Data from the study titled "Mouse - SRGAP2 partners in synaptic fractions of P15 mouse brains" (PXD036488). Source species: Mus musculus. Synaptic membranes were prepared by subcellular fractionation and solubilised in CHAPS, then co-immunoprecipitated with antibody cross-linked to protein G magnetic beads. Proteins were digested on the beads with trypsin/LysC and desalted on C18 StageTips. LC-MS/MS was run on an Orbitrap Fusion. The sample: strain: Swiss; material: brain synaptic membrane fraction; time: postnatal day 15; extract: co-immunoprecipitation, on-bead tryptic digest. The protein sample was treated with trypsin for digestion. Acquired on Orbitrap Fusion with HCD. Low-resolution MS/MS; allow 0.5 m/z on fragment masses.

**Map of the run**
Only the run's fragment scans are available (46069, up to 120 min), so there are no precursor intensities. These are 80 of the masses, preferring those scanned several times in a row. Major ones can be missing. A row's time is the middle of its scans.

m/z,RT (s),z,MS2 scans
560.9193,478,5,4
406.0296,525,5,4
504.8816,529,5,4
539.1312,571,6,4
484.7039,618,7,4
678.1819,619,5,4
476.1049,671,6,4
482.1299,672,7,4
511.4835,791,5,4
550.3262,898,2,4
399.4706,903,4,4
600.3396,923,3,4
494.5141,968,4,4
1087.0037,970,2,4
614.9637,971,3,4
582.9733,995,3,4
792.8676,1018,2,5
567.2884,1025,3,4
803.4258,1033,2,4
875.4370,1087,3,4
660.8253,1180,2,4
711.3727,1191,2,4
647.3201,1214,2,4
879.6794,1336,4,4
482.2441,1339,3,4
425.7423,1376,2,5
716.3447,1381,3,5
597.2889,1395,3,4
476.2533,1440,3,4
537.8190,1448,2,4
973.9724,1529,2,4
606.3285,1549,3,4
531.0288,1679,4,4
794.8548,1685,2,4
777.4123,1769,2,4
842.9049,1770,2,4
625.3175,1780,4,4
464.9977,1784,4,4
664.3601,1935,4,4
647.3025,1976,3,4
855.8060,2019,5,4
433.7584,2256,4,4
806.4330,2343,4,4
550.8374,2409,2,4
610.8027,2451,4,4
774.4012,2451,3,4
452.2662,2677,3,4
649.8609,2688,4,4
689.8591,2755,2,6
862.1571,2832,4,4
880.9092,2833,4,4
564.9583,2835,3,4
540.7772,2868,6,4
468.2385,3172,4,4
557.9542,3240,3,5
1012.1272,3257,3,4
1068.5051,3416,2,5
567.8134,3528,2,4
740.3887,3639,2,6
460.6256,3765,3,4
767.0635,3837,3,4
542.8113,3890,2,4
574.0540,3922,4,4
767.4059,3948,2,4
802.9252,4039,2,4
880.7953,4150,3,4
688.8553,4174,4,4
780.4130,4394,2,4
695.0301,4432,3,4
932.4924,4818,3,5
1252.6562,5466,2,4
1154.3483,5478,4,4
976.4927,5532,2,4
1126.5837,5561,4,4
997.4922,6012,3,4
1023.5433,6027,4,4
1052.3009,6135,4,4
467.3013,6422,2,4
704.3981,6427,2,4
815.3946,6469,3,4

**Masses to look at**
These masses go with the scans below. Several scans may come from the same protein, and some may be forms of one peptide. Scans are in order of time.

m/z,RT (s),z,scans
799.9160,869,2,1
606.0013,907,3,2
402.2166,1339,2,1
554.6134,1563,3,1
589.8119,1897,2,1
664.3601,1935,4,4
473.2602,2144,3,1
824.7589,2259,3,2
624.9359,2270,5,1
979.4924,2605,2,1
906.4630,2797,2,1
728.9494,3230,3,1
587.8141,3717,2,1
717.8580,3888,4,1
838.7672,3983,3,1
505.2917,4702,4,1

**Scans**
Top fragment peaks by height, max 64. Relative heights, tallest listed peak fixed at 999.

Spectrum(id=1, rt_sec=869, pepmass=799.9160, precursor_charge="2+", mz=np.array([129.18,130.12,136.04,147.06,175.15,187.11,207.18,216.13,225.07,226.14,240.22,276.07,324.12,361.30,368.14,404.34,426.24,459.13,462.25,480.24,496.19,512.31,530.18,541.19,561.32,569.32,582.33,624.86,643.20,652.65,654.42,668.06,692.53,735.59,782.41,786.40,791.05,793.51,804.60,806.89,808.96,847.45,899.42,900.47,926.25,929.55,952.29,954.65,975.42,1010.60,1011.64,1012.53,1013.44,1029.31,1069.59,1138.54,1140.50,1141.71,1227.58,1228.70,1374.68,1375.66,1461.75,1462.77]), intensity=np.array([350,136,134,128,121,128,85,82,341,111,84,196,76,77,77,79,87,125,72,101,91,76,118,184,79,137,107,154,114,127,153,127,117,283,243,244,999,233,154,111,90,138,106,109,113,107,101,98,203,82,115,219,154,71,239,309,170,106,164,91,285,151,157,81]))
Marked peaks: y1 +K at 147.06; y2 +E at 276.07; y3 +Q at 404.34; y6 +LLR at 786.40; y8 +PE at 1012.53; y9 +G at 1069.59; y10 +A at 1140.50; y11 +S at 1227.58; y12 +F at 1374.68; y13 +S at 1461.75; b2 +HS at 225.07; b4 +FS at 459.13; b5 +A at 530.18; b9 at 926.25; y1-H2O at 129.18; b5-H2O at 512.31; precursor-H2O²⁺ at 791.05; y8 isotope at 1013.44; y11 isotope at 1228.70; y12 isotope at 1375.66; y13 isotope at 1462.77
Best hit: HSFSAGPELLRQEK
Estimated probability: 0.99
Protein: Brefeldin A-inhibited guanine nucleotide-exchange protein 3 (Arfgef3, Q3UGY8)

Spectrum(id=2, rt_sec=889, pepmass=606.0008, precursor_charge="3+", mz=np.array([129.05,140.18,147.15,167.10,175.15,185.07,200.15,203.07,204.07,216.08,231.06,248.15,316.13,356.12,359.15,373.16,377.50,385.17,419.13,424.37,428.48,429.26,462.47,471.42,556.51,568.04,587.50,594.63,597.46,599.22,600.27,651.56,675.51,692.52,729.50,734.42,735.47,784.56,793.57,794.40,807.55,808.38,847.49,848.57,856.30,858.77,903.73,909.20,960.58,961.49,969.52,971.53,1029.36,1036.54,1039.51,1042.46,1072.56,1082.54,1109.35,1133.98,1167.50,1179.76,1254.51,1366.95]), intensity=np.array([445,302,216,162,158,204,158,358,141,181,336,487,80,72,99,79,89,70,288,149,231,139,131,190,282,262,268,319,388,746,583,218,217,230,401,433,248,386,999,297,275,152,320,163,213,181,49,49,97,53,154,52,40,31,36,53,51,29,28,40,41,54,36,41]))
Marked peaks: y1 +K at 147.15; y4 +SKG at 419.13; y7 +SDI at 734.42; y8 +L at 847.49; y8²⁺ at 424.37; y9 +L at 960.58; y14²⁺ at 729.50; y15²⁺ +Q at 793.57; b2 +TE at 231.06; b3 +Q at 359.15; b8 at 856.30; b8²⁺ at 428.48; b9 +L at 969.52; b10 +L at 1082.54; y1-H2O at 129.05; y15-H2O²⁺ at 784.56; a2 at 203.07; y7 isotope at 735.47; y8 isotope at 848.57; y9 isotope at 961.49
Best hit: TEQAGR[Dimethyl]NALLSDISKGK
Estimated probability: 0.80
Protein: WAS/WASL-interacting protein family member 1 (Wipf1, Q8K1I7), if the peptide is right

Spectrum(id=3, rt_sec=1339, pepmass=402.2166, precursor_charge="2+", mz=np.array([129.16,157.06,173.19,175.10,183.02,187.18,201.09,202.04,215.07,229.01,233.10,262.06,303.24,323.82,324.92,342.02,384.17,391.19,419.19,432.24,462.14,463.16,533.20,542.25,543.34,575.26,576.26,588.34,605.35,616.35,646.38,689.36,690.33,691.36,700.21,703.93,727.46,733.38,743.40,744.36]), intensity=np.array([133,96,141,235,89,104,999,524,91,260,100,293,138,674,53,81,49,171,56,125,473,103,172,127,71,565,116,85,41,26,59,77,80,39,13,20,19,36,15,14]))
Marked peaks: y1 +R at 175.10; y2 +S at 262.06; y3 +E at 391.19; y4 +A at 462.14; y5 +L at 575.26; b2 +DL at 229.01; b3 +L at 342.02; b5 +AE at 542.25; y1-H2O at 157.06; a2 at 201.09; y4 isotope at 463.16; y5 isotope at 576.26
Best hit: DLLAESR
Estimated probability: 0.98
Protein: Semaphorin-3D (Sema3d, Q8BH34)

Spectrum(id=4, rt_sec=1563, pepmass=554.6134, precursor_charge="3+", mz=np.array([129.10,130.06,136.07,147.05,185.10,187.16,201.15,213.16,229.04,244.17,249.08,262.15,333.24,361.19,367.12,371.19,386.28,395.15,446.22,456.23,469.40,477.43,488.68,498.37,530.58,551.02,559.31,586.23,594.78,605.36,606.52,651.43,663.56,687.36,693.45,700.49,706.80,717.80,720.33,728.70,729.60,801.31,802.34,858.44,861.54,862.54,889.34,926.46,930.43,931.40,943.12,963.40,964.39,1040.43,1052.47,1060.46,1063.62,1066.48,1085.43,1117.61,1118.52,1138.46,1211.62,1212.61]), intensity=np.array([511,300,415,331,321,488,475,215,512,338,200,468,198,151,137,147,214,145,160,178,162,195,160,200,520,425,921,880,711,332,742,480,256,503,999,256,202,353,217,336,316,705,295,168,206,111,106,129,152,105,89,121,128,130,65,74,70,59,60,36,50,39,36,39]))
Marked peaks: y1 +K at 147.05; y4 +SSR at 477.43; y6 +GA at 605.36; y7 +D at 720.33; y10 +GDA at 963.40; y11 +P at 1060.46; y11²⁺ at 530.58; y12 +G at 1117.61; y12²⁺ at 559.31; y13²⁺ +A at 594.78; y14²⁺ +L at 651.43; b3 +GGF at 262.15; b4 +V at 361.19; y1-H2O at 129.10; b3-H2O at 244.17; b5-H2O at 456.23; a4 at 333.24; a5 at 446.22
Best hit: GGFVLAGPGDADGASSRK
Estimated probability: 0.99
Protein: Junctophilin-4 (Jph4, Q80WT0)

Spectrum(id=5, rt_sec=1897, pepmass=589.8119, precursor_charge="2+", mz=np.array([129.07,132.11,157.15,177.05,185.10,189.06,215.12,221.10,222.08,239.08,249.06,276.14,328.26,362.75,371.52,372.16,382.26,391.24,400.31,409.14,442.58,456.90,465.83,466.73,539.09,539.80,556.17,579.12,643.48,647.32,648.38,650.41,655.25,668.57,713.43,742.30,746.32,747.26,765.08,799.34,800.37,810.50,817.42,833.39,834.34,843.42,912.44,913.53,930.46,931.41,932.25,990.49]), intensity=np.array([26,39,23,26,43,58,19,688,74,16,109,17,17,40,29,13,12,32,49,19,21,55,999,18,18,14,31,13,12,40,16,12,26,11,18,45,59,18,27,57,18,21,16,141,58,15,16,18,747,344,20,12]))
Marked peaks: y1 +L at 132.11; y2 +G at 189.06; y3 +S at 276.14; y6 +RQS at 647.32; y7 +V at 746.32; y8 +S at 833.39; y9 +P at 930.46; y9²⁺ at 465.83; b2 +TF at 249.06; b9 at 990.49; b7-NH3 at 799.34; a2 at 221.10; y6 isotope at 648.38; y7 isotope at 747.26; b7-NH3 isotope at 800.37; y8 isotope at 834.34; y9 isotope at 931.41
Best hit: TFPSVRQSSGL
Estimated probability: 0.99

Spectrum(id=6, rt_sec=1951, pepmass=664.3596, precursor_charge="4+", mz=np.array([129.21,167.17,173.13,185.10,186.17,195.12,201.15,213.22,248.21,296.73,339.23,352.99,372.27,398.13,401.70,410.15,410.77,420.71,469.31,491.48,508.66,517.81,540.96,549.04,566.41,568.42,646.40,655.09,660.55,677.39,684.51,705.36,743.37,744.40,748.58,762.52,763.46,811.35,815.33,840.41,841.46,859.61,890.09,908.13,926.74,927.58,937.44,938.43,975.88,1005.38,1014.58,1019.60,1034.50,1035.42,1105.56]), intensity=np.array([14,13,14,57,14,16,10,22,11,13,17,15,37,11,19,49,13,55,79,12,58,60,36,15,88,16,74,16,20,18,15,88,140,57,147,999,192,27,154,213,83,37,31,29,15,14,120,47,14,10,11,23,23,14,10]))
Marked peaks: y6 at 646.40; y7 +P at 743.37; y7²⁺ at 372.27; y8 +P at 840.41; y8²⁺ at 420.71; y9 +P at 937.44; y9²⁺ at 469.31; y10 +P at 1034.50; y10²⁺ at 517.81; y11²⁺ +P at 566.41; b7 at 705.36; b16²⁺ at 762.52; b17²⁺ +P at 811.35; b18²⁺ +P at 859.61; b19²⁺ +P at 908.13; y7 isotope at 744.40; y8 isotope at 841.46; y9 isotope at 938.43; y10 isotope at 1035.42
Best hit: SGPRPPLPPDRPGAGAPPPPPPSTSVR
Estimated probability: 0.99
Protein: WAS/WASL-interacting protein family member 1 (Wipf1, Q8K1I7)

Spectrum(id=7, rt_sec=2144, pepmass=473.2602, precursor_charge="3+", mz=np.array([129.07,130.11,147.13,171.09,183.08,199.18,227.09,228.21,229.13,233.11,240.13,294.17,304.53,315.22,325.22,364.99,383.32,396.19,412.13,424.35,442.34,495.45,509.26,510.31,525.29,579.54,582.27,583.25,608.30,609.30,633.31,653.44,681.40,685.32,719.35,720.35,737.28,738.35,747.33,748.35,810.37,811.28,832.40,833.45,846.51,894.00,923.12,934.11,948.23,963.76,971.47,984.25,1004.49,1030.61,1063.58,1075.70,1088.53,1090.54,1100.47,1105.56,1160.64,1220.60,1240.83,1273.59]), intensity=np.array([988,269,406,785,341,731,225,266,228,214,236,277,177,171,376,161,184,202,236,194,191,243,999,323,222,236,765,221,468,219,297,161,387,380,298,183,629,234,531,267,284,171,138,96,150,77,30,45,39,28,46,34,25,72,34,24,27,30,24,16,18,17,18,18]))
Marked peaks: y1 +K at 147.13; y2 +F at 294.17; y3²⁺ +A at 183.08; y4²⁺ +S at 227.09; y5 +G at 509.26; y6 +V at 608.30; y7 +E at 737.28; y11 at 1063.58; y12 +P at 1160.64; b4 at 412.13; b5 +L at 525.29; b6 +G at 582.27; b7 +V at 681.40; b8 +E at 810.37; y1-H2O at 129.07; y7-H2O at 719.35; b2-H2O at 240.13; y5 isotope at 510.31; b6 isotope at 583.25; y6 isotope at 609.30; y7 isotope at 738.35; b8 isotope at 811.28
Best hit: KEPGLGVEVGSAFK
Estimated probability: 0.99
Protein: Paraneoplastic antigen-like protein 8A (Pnma8a, Q80VM8)

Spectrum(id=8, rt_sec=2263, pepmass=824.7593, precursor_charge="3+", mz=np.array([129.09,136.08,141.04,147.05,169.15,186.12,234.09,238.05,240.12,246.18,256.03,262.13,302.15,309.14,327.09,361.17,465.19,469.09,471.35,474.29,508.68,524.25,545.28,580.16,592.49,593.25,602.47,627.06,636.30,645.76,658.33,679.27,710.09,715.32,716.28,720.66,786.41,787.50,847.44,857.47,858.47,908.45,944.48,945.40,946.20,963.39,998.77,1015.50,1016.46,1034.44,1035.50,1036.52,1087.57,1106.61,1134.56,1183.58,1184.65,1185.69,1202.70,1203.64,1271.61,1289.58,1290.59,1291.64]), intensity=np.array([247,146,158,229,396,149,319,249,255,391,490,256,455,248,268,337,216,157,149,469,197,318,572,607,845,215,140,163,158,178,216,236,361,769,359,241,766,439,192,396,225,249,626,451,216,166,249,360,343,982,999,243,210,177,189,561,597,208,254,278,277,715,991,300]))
Marked peaks: y1 +K at 147.05; y5 at 474.29; y6 +A at 545.28; y7 +L at 658.33; y8 +G at 715.32; y9 +A at 786.41; y10 +A at 857.47; y11 +S at 944.48; y12 +A at 1015.50; y14 +PA at 1183.58; y14²⁺ at 592.49; b2 +NF at 262.13; b9 at 963.39; b10 +A at 1034.44; b12 +PA at 1202.70; b13 +S at 1289.58; b13²⁺ at 645.76; y1-H2O at 129.09; b13-H2O at 1271.61; a2 at 234.09; y15²⁺ or b13-H2O²⁺ at 636.30; y8 isotope at 716.28; y9 isotope at 787.50; y10 isotope at 858.47; y11 isotope at 945.40
Best hit: NFSVGRQSSAPASPAASAAGLAGQAAK
Estimated probability: 0.99
Protein: Calcium/calmodulin-dependent protein kinase II gamma (Camk2g, A0A286YCW8)

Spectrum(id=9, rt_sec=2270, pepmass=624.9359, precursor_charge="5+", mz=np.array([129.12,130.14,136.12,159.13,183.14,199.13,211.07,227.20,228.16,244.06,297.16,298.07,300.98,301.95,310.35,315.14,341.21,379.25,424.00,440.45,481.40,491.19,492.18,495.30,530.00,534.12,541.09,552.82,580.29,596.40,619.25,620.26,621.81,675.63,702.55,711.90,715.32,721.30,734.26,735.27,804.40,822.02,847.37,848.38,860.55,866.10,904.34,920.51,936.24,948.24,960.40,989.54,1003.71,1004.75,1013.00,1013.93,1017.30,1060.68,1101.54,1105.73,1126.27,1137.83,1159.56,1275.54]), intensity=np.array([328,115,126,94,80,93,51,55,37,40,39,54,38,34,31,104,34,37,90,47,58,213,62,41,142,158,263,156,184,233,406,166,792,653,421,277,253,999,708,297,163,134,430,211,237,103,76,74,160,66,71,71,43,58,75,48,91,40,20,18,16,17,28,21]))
Marked peaks: y4 at 491.19; y5 +Q at 619.25; y5²⁺ at 310.35; y6 +D at 734.26; y7 +I at 847.37; y8 +L at 960.40; y14²⁺ at 860.55; y23³⁺ at 866.10; y25³⁺ +PL at 936.24; b3 +KGE at 315.14; b10 at 989.54; b10²⁺ at 495.30; b11²⁺ +D at 552.82; b12²⁺ +S at 596.40; b16²⁺ at 822.02; b19³⁺ +RPQ at 675.63; b20³⁺ +H at 721.30; b3-H2O at 297.16; b3-NH3 at 298.07; b19-H2O²⁺ at 1003.71; y4 isotope at 492.18; y5 isotope at 620.26; y6 isotope at 735.27; y7 isotope at 848.38
Best hit: KGEPLGPRGPDSPLLQRPQHLIDQGQMR
Estimated probability: 0.99
Protein: Brefeldin A-inhibited guanine nucleotide-exchange protein 3 (Arfgef3, Q3UGY8)

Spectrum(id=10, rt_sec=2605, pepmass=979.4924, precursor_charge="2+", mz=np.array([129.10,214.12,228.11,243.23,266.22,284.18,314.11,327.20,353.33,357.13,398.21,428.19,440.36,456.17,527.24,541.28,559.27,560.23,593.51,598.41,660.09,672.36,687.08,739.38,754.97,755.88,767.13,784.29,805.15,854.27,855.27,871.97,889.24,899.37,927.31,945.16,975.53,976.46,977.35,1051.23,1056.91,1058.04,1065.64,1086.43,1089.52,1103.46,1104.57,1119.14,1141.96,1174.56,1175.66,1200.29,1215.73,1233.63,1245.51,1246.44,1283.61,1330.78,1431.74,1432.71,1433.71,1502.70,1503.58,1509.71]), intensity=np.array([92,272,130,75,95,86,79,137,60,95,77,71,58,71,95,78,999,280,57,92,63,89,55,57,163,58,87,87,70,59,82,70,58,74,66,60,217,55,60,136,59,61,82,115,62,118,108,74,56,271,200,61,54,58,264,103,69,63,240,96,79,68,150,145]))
Marked peaks: y5 at 559.27; y6 +I at 672.36; y9 +SSE at 975.53; y10 +Q at 1103.46; y11 +A at 1174.56; y12 +A at 1245.51; y14 +GE at 1431.74; y15 +A at 1502.70; b2 +VN at 214.12; b3 +L at 327.20; b4 +E at 456.17; b5 +A at 527.24; b8 +GEA at 784.29; b9 +A at 855.27; y1-H2O at 129.10; y2-H2O at 228.11; y5-H2O at 541.28; y10-NH3 at 1086.43; a4 at 428.19; y5 isotope at 560.23; y9 isotope at 976.46; y11 isotope at 1175.66; y12 isotope at 1246.44; y14 isotope at 1432.71
Best hit: VNLEAGEAAQSSEIPESVK
Estimated probability: 0.99
Protein: Paraneoplastic antigen-like protein 8A (Pnma8a, Q80VM8)

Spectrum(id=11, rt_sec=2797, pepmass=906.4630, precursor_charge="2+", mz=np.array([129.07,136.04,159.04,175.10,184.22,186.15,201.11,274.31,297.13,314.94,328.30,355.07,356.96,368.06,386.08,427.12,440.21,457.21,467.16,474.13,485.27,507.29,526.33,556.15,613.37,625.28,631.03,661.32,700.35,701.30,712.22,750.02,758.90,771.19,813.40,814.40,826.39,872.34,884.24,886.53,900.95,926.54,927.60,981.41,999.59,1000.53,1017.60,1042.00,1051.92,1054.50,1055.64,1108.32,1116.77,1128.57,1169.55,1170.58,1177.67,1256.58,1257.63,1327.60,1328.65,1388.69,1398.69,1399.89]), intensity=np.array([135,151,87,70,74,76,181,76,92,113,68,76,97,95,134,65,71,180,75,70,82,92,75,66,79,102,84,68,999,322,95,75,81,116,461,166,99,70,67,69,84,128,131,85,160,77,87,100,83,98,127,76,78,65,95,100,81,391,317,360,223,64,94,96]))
Marked peaks: y1 +R at 175.10; y2 +V at 274.31; y4 +AE at 474.13; y6 +PE at 700.35; y7 +L at 813.40; y8 +I at 926.54; y9 +Q at 1054.50; y10 +D at 1169.55; y11 +S at 1256.58; y12 +A at 1327.60; y13 +A at 1398.69; b6 at 485.27; b7 +A at 556.15; b10 +SDQ at 886.53; b6-H2O at 467.16; b8-H2O at 625.28; b11-H2O at 981.41; a2 at 201.11; a5 or y3-NH3 at 386.08; a6 or y4-NH3 at 457.21; y6 isotope at 701.30; y7 isotope at 814.40; y11 isotope at 1257.63; y12 isotope at 1328.65; y13 isotope at 1399.89
Best hit: VEGGAAASDQILPEAEVR
Estimated probability: 0.99
Protein: Potassium/sodium hyperpolarization-activated cyclic nucleotide-gated channel 4 (Hcn4, O70507)

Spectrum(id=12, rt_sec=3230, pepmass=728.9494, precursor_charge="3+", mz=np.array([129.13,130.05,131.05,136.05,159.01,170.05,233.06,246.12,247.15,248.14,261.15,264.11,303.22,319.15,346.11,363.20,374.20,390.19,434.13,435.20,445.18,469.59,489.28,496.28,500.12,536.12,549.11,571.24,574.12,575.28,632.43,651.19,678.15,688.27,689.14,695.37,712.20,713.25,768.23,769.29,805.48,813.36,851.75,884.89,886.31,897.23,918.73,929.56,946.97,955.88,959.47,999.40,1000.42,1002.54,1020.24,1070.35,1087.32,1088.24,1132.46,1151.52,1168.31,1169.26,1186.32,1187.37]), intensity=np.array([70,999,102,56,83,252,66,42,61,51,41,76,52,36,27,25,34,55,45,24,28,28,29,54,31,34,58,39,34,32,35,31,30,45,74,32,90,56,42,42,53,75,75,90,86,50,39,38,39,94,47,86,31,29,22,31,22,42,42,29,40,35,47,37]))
Marked peaks: y2 +AR at 246.12; y3 +G at 303.22; y11 at 1151.52; y15²⁺ at 813.36; b2²⁺ +EE at 130.05; b6 at 689.14
Best hit: EEEDGEEESEEDAGSM[Oxidation]LGAR
Estimated probability: 0.90
Protein: Serine/threonine/tyrosine-interacting-like protein 2 (Styxl2, Q148W8)

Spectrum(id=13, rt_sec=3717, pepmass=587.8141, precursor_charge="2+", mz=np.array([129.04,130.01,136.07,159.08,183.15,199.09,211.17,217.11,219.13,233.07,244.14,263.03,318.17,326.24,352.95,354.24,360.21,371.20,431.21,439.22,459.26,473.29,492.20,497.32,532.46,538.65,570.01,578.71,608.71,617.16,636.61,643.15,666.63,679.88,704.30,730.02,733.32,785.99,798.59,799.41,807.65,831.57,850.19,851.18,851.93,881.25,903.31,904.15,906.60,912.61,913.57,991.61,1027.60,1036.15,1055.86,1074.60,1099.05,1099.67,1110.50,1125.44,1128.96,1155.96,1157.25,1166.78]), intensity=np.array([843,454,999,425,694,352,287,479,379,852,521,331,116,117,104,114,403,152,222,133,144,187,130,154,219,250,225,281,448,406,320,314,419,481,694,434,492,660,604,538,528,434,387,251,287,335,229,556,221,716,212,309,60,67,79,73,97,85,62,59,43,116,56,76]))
Marked peaks: none made
Best hit: no reliable match

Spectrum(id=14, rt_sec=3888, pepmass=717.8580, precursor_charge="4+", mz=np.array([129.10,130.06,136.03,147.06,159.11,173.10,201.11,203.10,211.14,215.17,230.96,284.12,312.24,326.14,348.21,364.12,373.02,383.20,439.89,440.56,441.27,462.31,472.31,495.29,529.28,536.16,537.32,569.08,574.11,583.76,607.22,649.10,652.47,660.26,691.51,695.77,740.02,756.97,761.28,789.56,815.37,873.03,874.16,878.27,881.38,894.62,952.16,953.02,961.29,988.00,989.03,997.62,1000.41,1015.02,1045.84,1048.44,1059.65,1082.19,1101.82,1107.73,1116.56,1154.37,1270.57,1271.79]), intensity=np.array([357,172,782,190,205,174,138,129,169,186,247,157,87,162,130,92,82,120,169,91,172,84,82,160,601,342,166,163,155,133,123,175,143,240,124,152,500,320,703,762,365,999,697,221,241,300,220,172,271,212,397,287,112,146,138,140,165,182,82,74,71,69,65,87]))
Marked peaks: y1 +K at 147.06; y5 at 529.28; y6 +M at 660.26; y7 +T at 761.28; y9 +SL at 961.29; y16²⁺ at 878.27; y21³⁺ at 789.56; b11²⁺ at 607.22; b15²⁺ at 815.37; b16²⁺ +D at 873.03; y1-H2O at 129.10; b14-H2O²⁺ at 756.97; b18-H2O²⁺ at 989.03; imm Y at 136.03
Best hit: KASQSQLFHSVTDTVDYSLTMPGEVK
Estimated probability: 0.90
Protein: Brefeldin A-inhibited guanine nucleotide-exchange protein 3 (Arfgef3, Q3UGY8)

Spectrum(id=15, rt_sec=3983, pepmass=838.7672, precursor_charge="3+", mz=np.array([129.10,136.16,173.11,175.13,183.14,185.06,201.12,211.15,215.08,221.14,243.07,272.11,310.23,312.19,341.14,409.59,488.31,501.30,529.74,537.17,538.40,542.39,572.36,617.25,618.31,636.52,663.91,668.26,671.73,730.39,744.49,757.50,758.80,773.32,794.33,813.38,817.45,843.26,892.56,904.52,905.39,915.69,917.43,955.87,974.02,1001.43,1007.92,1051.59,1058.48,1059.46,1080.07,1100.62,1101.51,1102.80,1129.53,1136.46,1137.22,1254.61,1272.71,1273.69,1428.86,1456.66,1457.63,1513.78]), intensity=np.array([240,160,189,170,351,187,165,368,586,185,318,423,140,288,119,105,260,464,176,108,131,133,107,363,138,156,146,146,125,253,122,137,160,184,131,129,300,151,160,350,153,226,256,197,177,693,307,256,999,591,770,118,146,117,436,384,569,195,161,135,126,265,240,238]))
Marked peaks: y1 +R at 175.13; y2 +P at 272.11; y3²⁺ +E at 201.12; y4 +S at 488.31; y5 +E at 617.25; y6 +I at 730.39; y8 +SS at 904.52; y9 +P at 1001.43; y9²⁺ at 501.30; y10 +G at 1058.48; y10²⁺ at 529.74; y11 +A at 1129.53; y18²⁺ at 1007.92; y19²⁺ +S at 1051.59; y20²⁺ +G at 1080.07; y21²⁺ +L at 1136.46; b2 +EI at 243.07; b11 at 1272.71; b13 +LA at 1456.66; b14 +G at 1513.78; b14²⁺ at 757.50; b11-H2O at 1254.61; a2 at 215.08; y7 or y15²⁺ at 817.45; imm Y at 136.16; y5 isotope at 618.31; y8 isotope at 905.39; y10 isotope at 1059.46; b11 isotope at 1273.69; b13 isotope at 1457.63
Best hit: EILGSPQRLYDLAGPSSIESEPR
Estimated probability: 0.99
Protein: Brefeldin A-inhibited guanine nucleotide-exchange protein 3 (Arfgef3, Q3UGY8)

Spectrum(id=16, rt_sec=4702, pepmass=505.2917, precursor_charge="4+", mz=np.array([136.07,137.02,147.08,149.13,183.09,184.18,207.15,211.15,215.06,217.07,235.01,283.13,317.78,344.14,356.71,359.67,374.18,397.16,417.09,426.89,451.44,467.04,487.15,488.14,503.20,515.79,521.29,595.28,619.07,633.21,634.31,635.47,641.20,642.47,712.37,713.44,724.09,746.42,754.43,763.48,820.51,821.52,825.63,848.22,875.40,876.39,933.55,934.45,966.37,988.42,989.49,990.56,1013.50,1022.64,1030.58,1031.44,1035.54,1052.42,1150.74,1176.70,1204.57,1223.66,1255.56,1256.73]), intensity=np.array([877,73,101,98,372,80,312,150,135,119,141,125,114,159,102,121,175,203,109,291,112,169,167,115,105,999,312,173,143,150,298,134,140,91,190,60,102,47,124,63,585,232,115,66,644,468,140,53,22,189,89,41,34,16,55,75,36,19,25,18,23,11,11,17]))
Marked peaks: y1 +K at 147.08; y3 +AR at 374.18; y4 +F at 521.29; y5 +L at 634.31; y5²⁺ at 317.78; y6 +E at 763.48; y7 +G at 820.51; y8 +L at 933.55; y8²⁺ at 467.04; y9 +P at 1030.58; y9²⁺ at 515.79; y9³⁺ at 344.14; y15³⁺ at 595.28; b2 +YA at 235.01; b5 +LRE at 633.21; b7 +IE at 875.40; b8 +I at 988.42; b11 +PLG at 1255.56; y4-H2O at 503.20; y9-NH3 at 1013.50; b2-H2O at 217.07; b4-NH3 at 487.15; a2 at 207.15; imm Y at 136.07; y5 isotope at 635.47; y7 isotope at 821.52; y8 isotope at 934.45; b8 isotope at 989.49
Best hit: YALREIEIPLGELFARK
Estimated probability: 0.99
Protein: F-box only protein 41 (Fbxo41, Q6NS60)

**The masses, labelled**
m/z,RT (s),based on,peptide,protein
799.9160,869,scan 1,HSFSAGPELLRQEK,Arfgef3
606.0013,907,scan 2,TEQAGR[Dimethyl]NALLSDISKGK (uncertain),"Wipf1, if the peptide is right"
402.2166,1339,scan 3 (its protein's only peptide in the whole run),DLLAESR,Sema3d (rests on one peptide)
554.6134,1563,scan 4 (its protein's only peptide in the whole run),GGFVLAGPGDADGASSRK,Jph4 (rests on one peptide)
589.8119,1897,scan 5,TFPSVRQSSGL,-
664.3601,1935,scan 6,SGPRPPLPPDRPGAGAPPPPPPSTSVR,Wipf1
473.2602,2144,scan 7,KEPGLGVEVGSAFK,Pnma8a
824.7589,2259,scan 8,NFSVGRQSSAPASPAASAAGLAGQAAK,Camk2g
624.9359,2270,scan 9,KGEPLGPRGPDSPLLQRPQHLIDQGQMR,Arfgef3
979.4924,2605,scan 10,VNLEAGEAAQSSEIPESVK,Pnma8a
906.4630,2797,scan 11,VEGGAAASDQILPEAEVR,Hcn4
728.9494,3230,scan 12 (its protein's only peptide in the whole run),EEEDGEEESEEDAGSM[Oxidation]LGAR,Styxl2 (rests on one peptide)
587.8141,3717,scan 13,not assigned,-
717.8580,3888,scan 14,KASQSQLFHSVTDTVDYSLTMPGEVK,Arfgef3
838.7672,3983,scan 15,EILGSPQRLYDLAGPSSIESEPR,Arfgef3
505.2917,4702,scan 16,YALREIEIPLGELFARK,Fbxo41

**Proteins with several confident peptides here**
- Scans 1, 9, 14 and 15: 4 peptides of Brefeldin A-inhibited guanine nucleotide-exchange protein 3 (Arfgef3, Q3UGY8). These scans cover residues 368-390, 1141-1166 and 2043-2084 of its 2170 residues.
- Scans 7 and 10: 2 peptides of Paraneoplastic antigen-like protein 8A (Pnma8a, Q80VM8). These scans cover residues 199-212 and 273-291 of its 430 residues.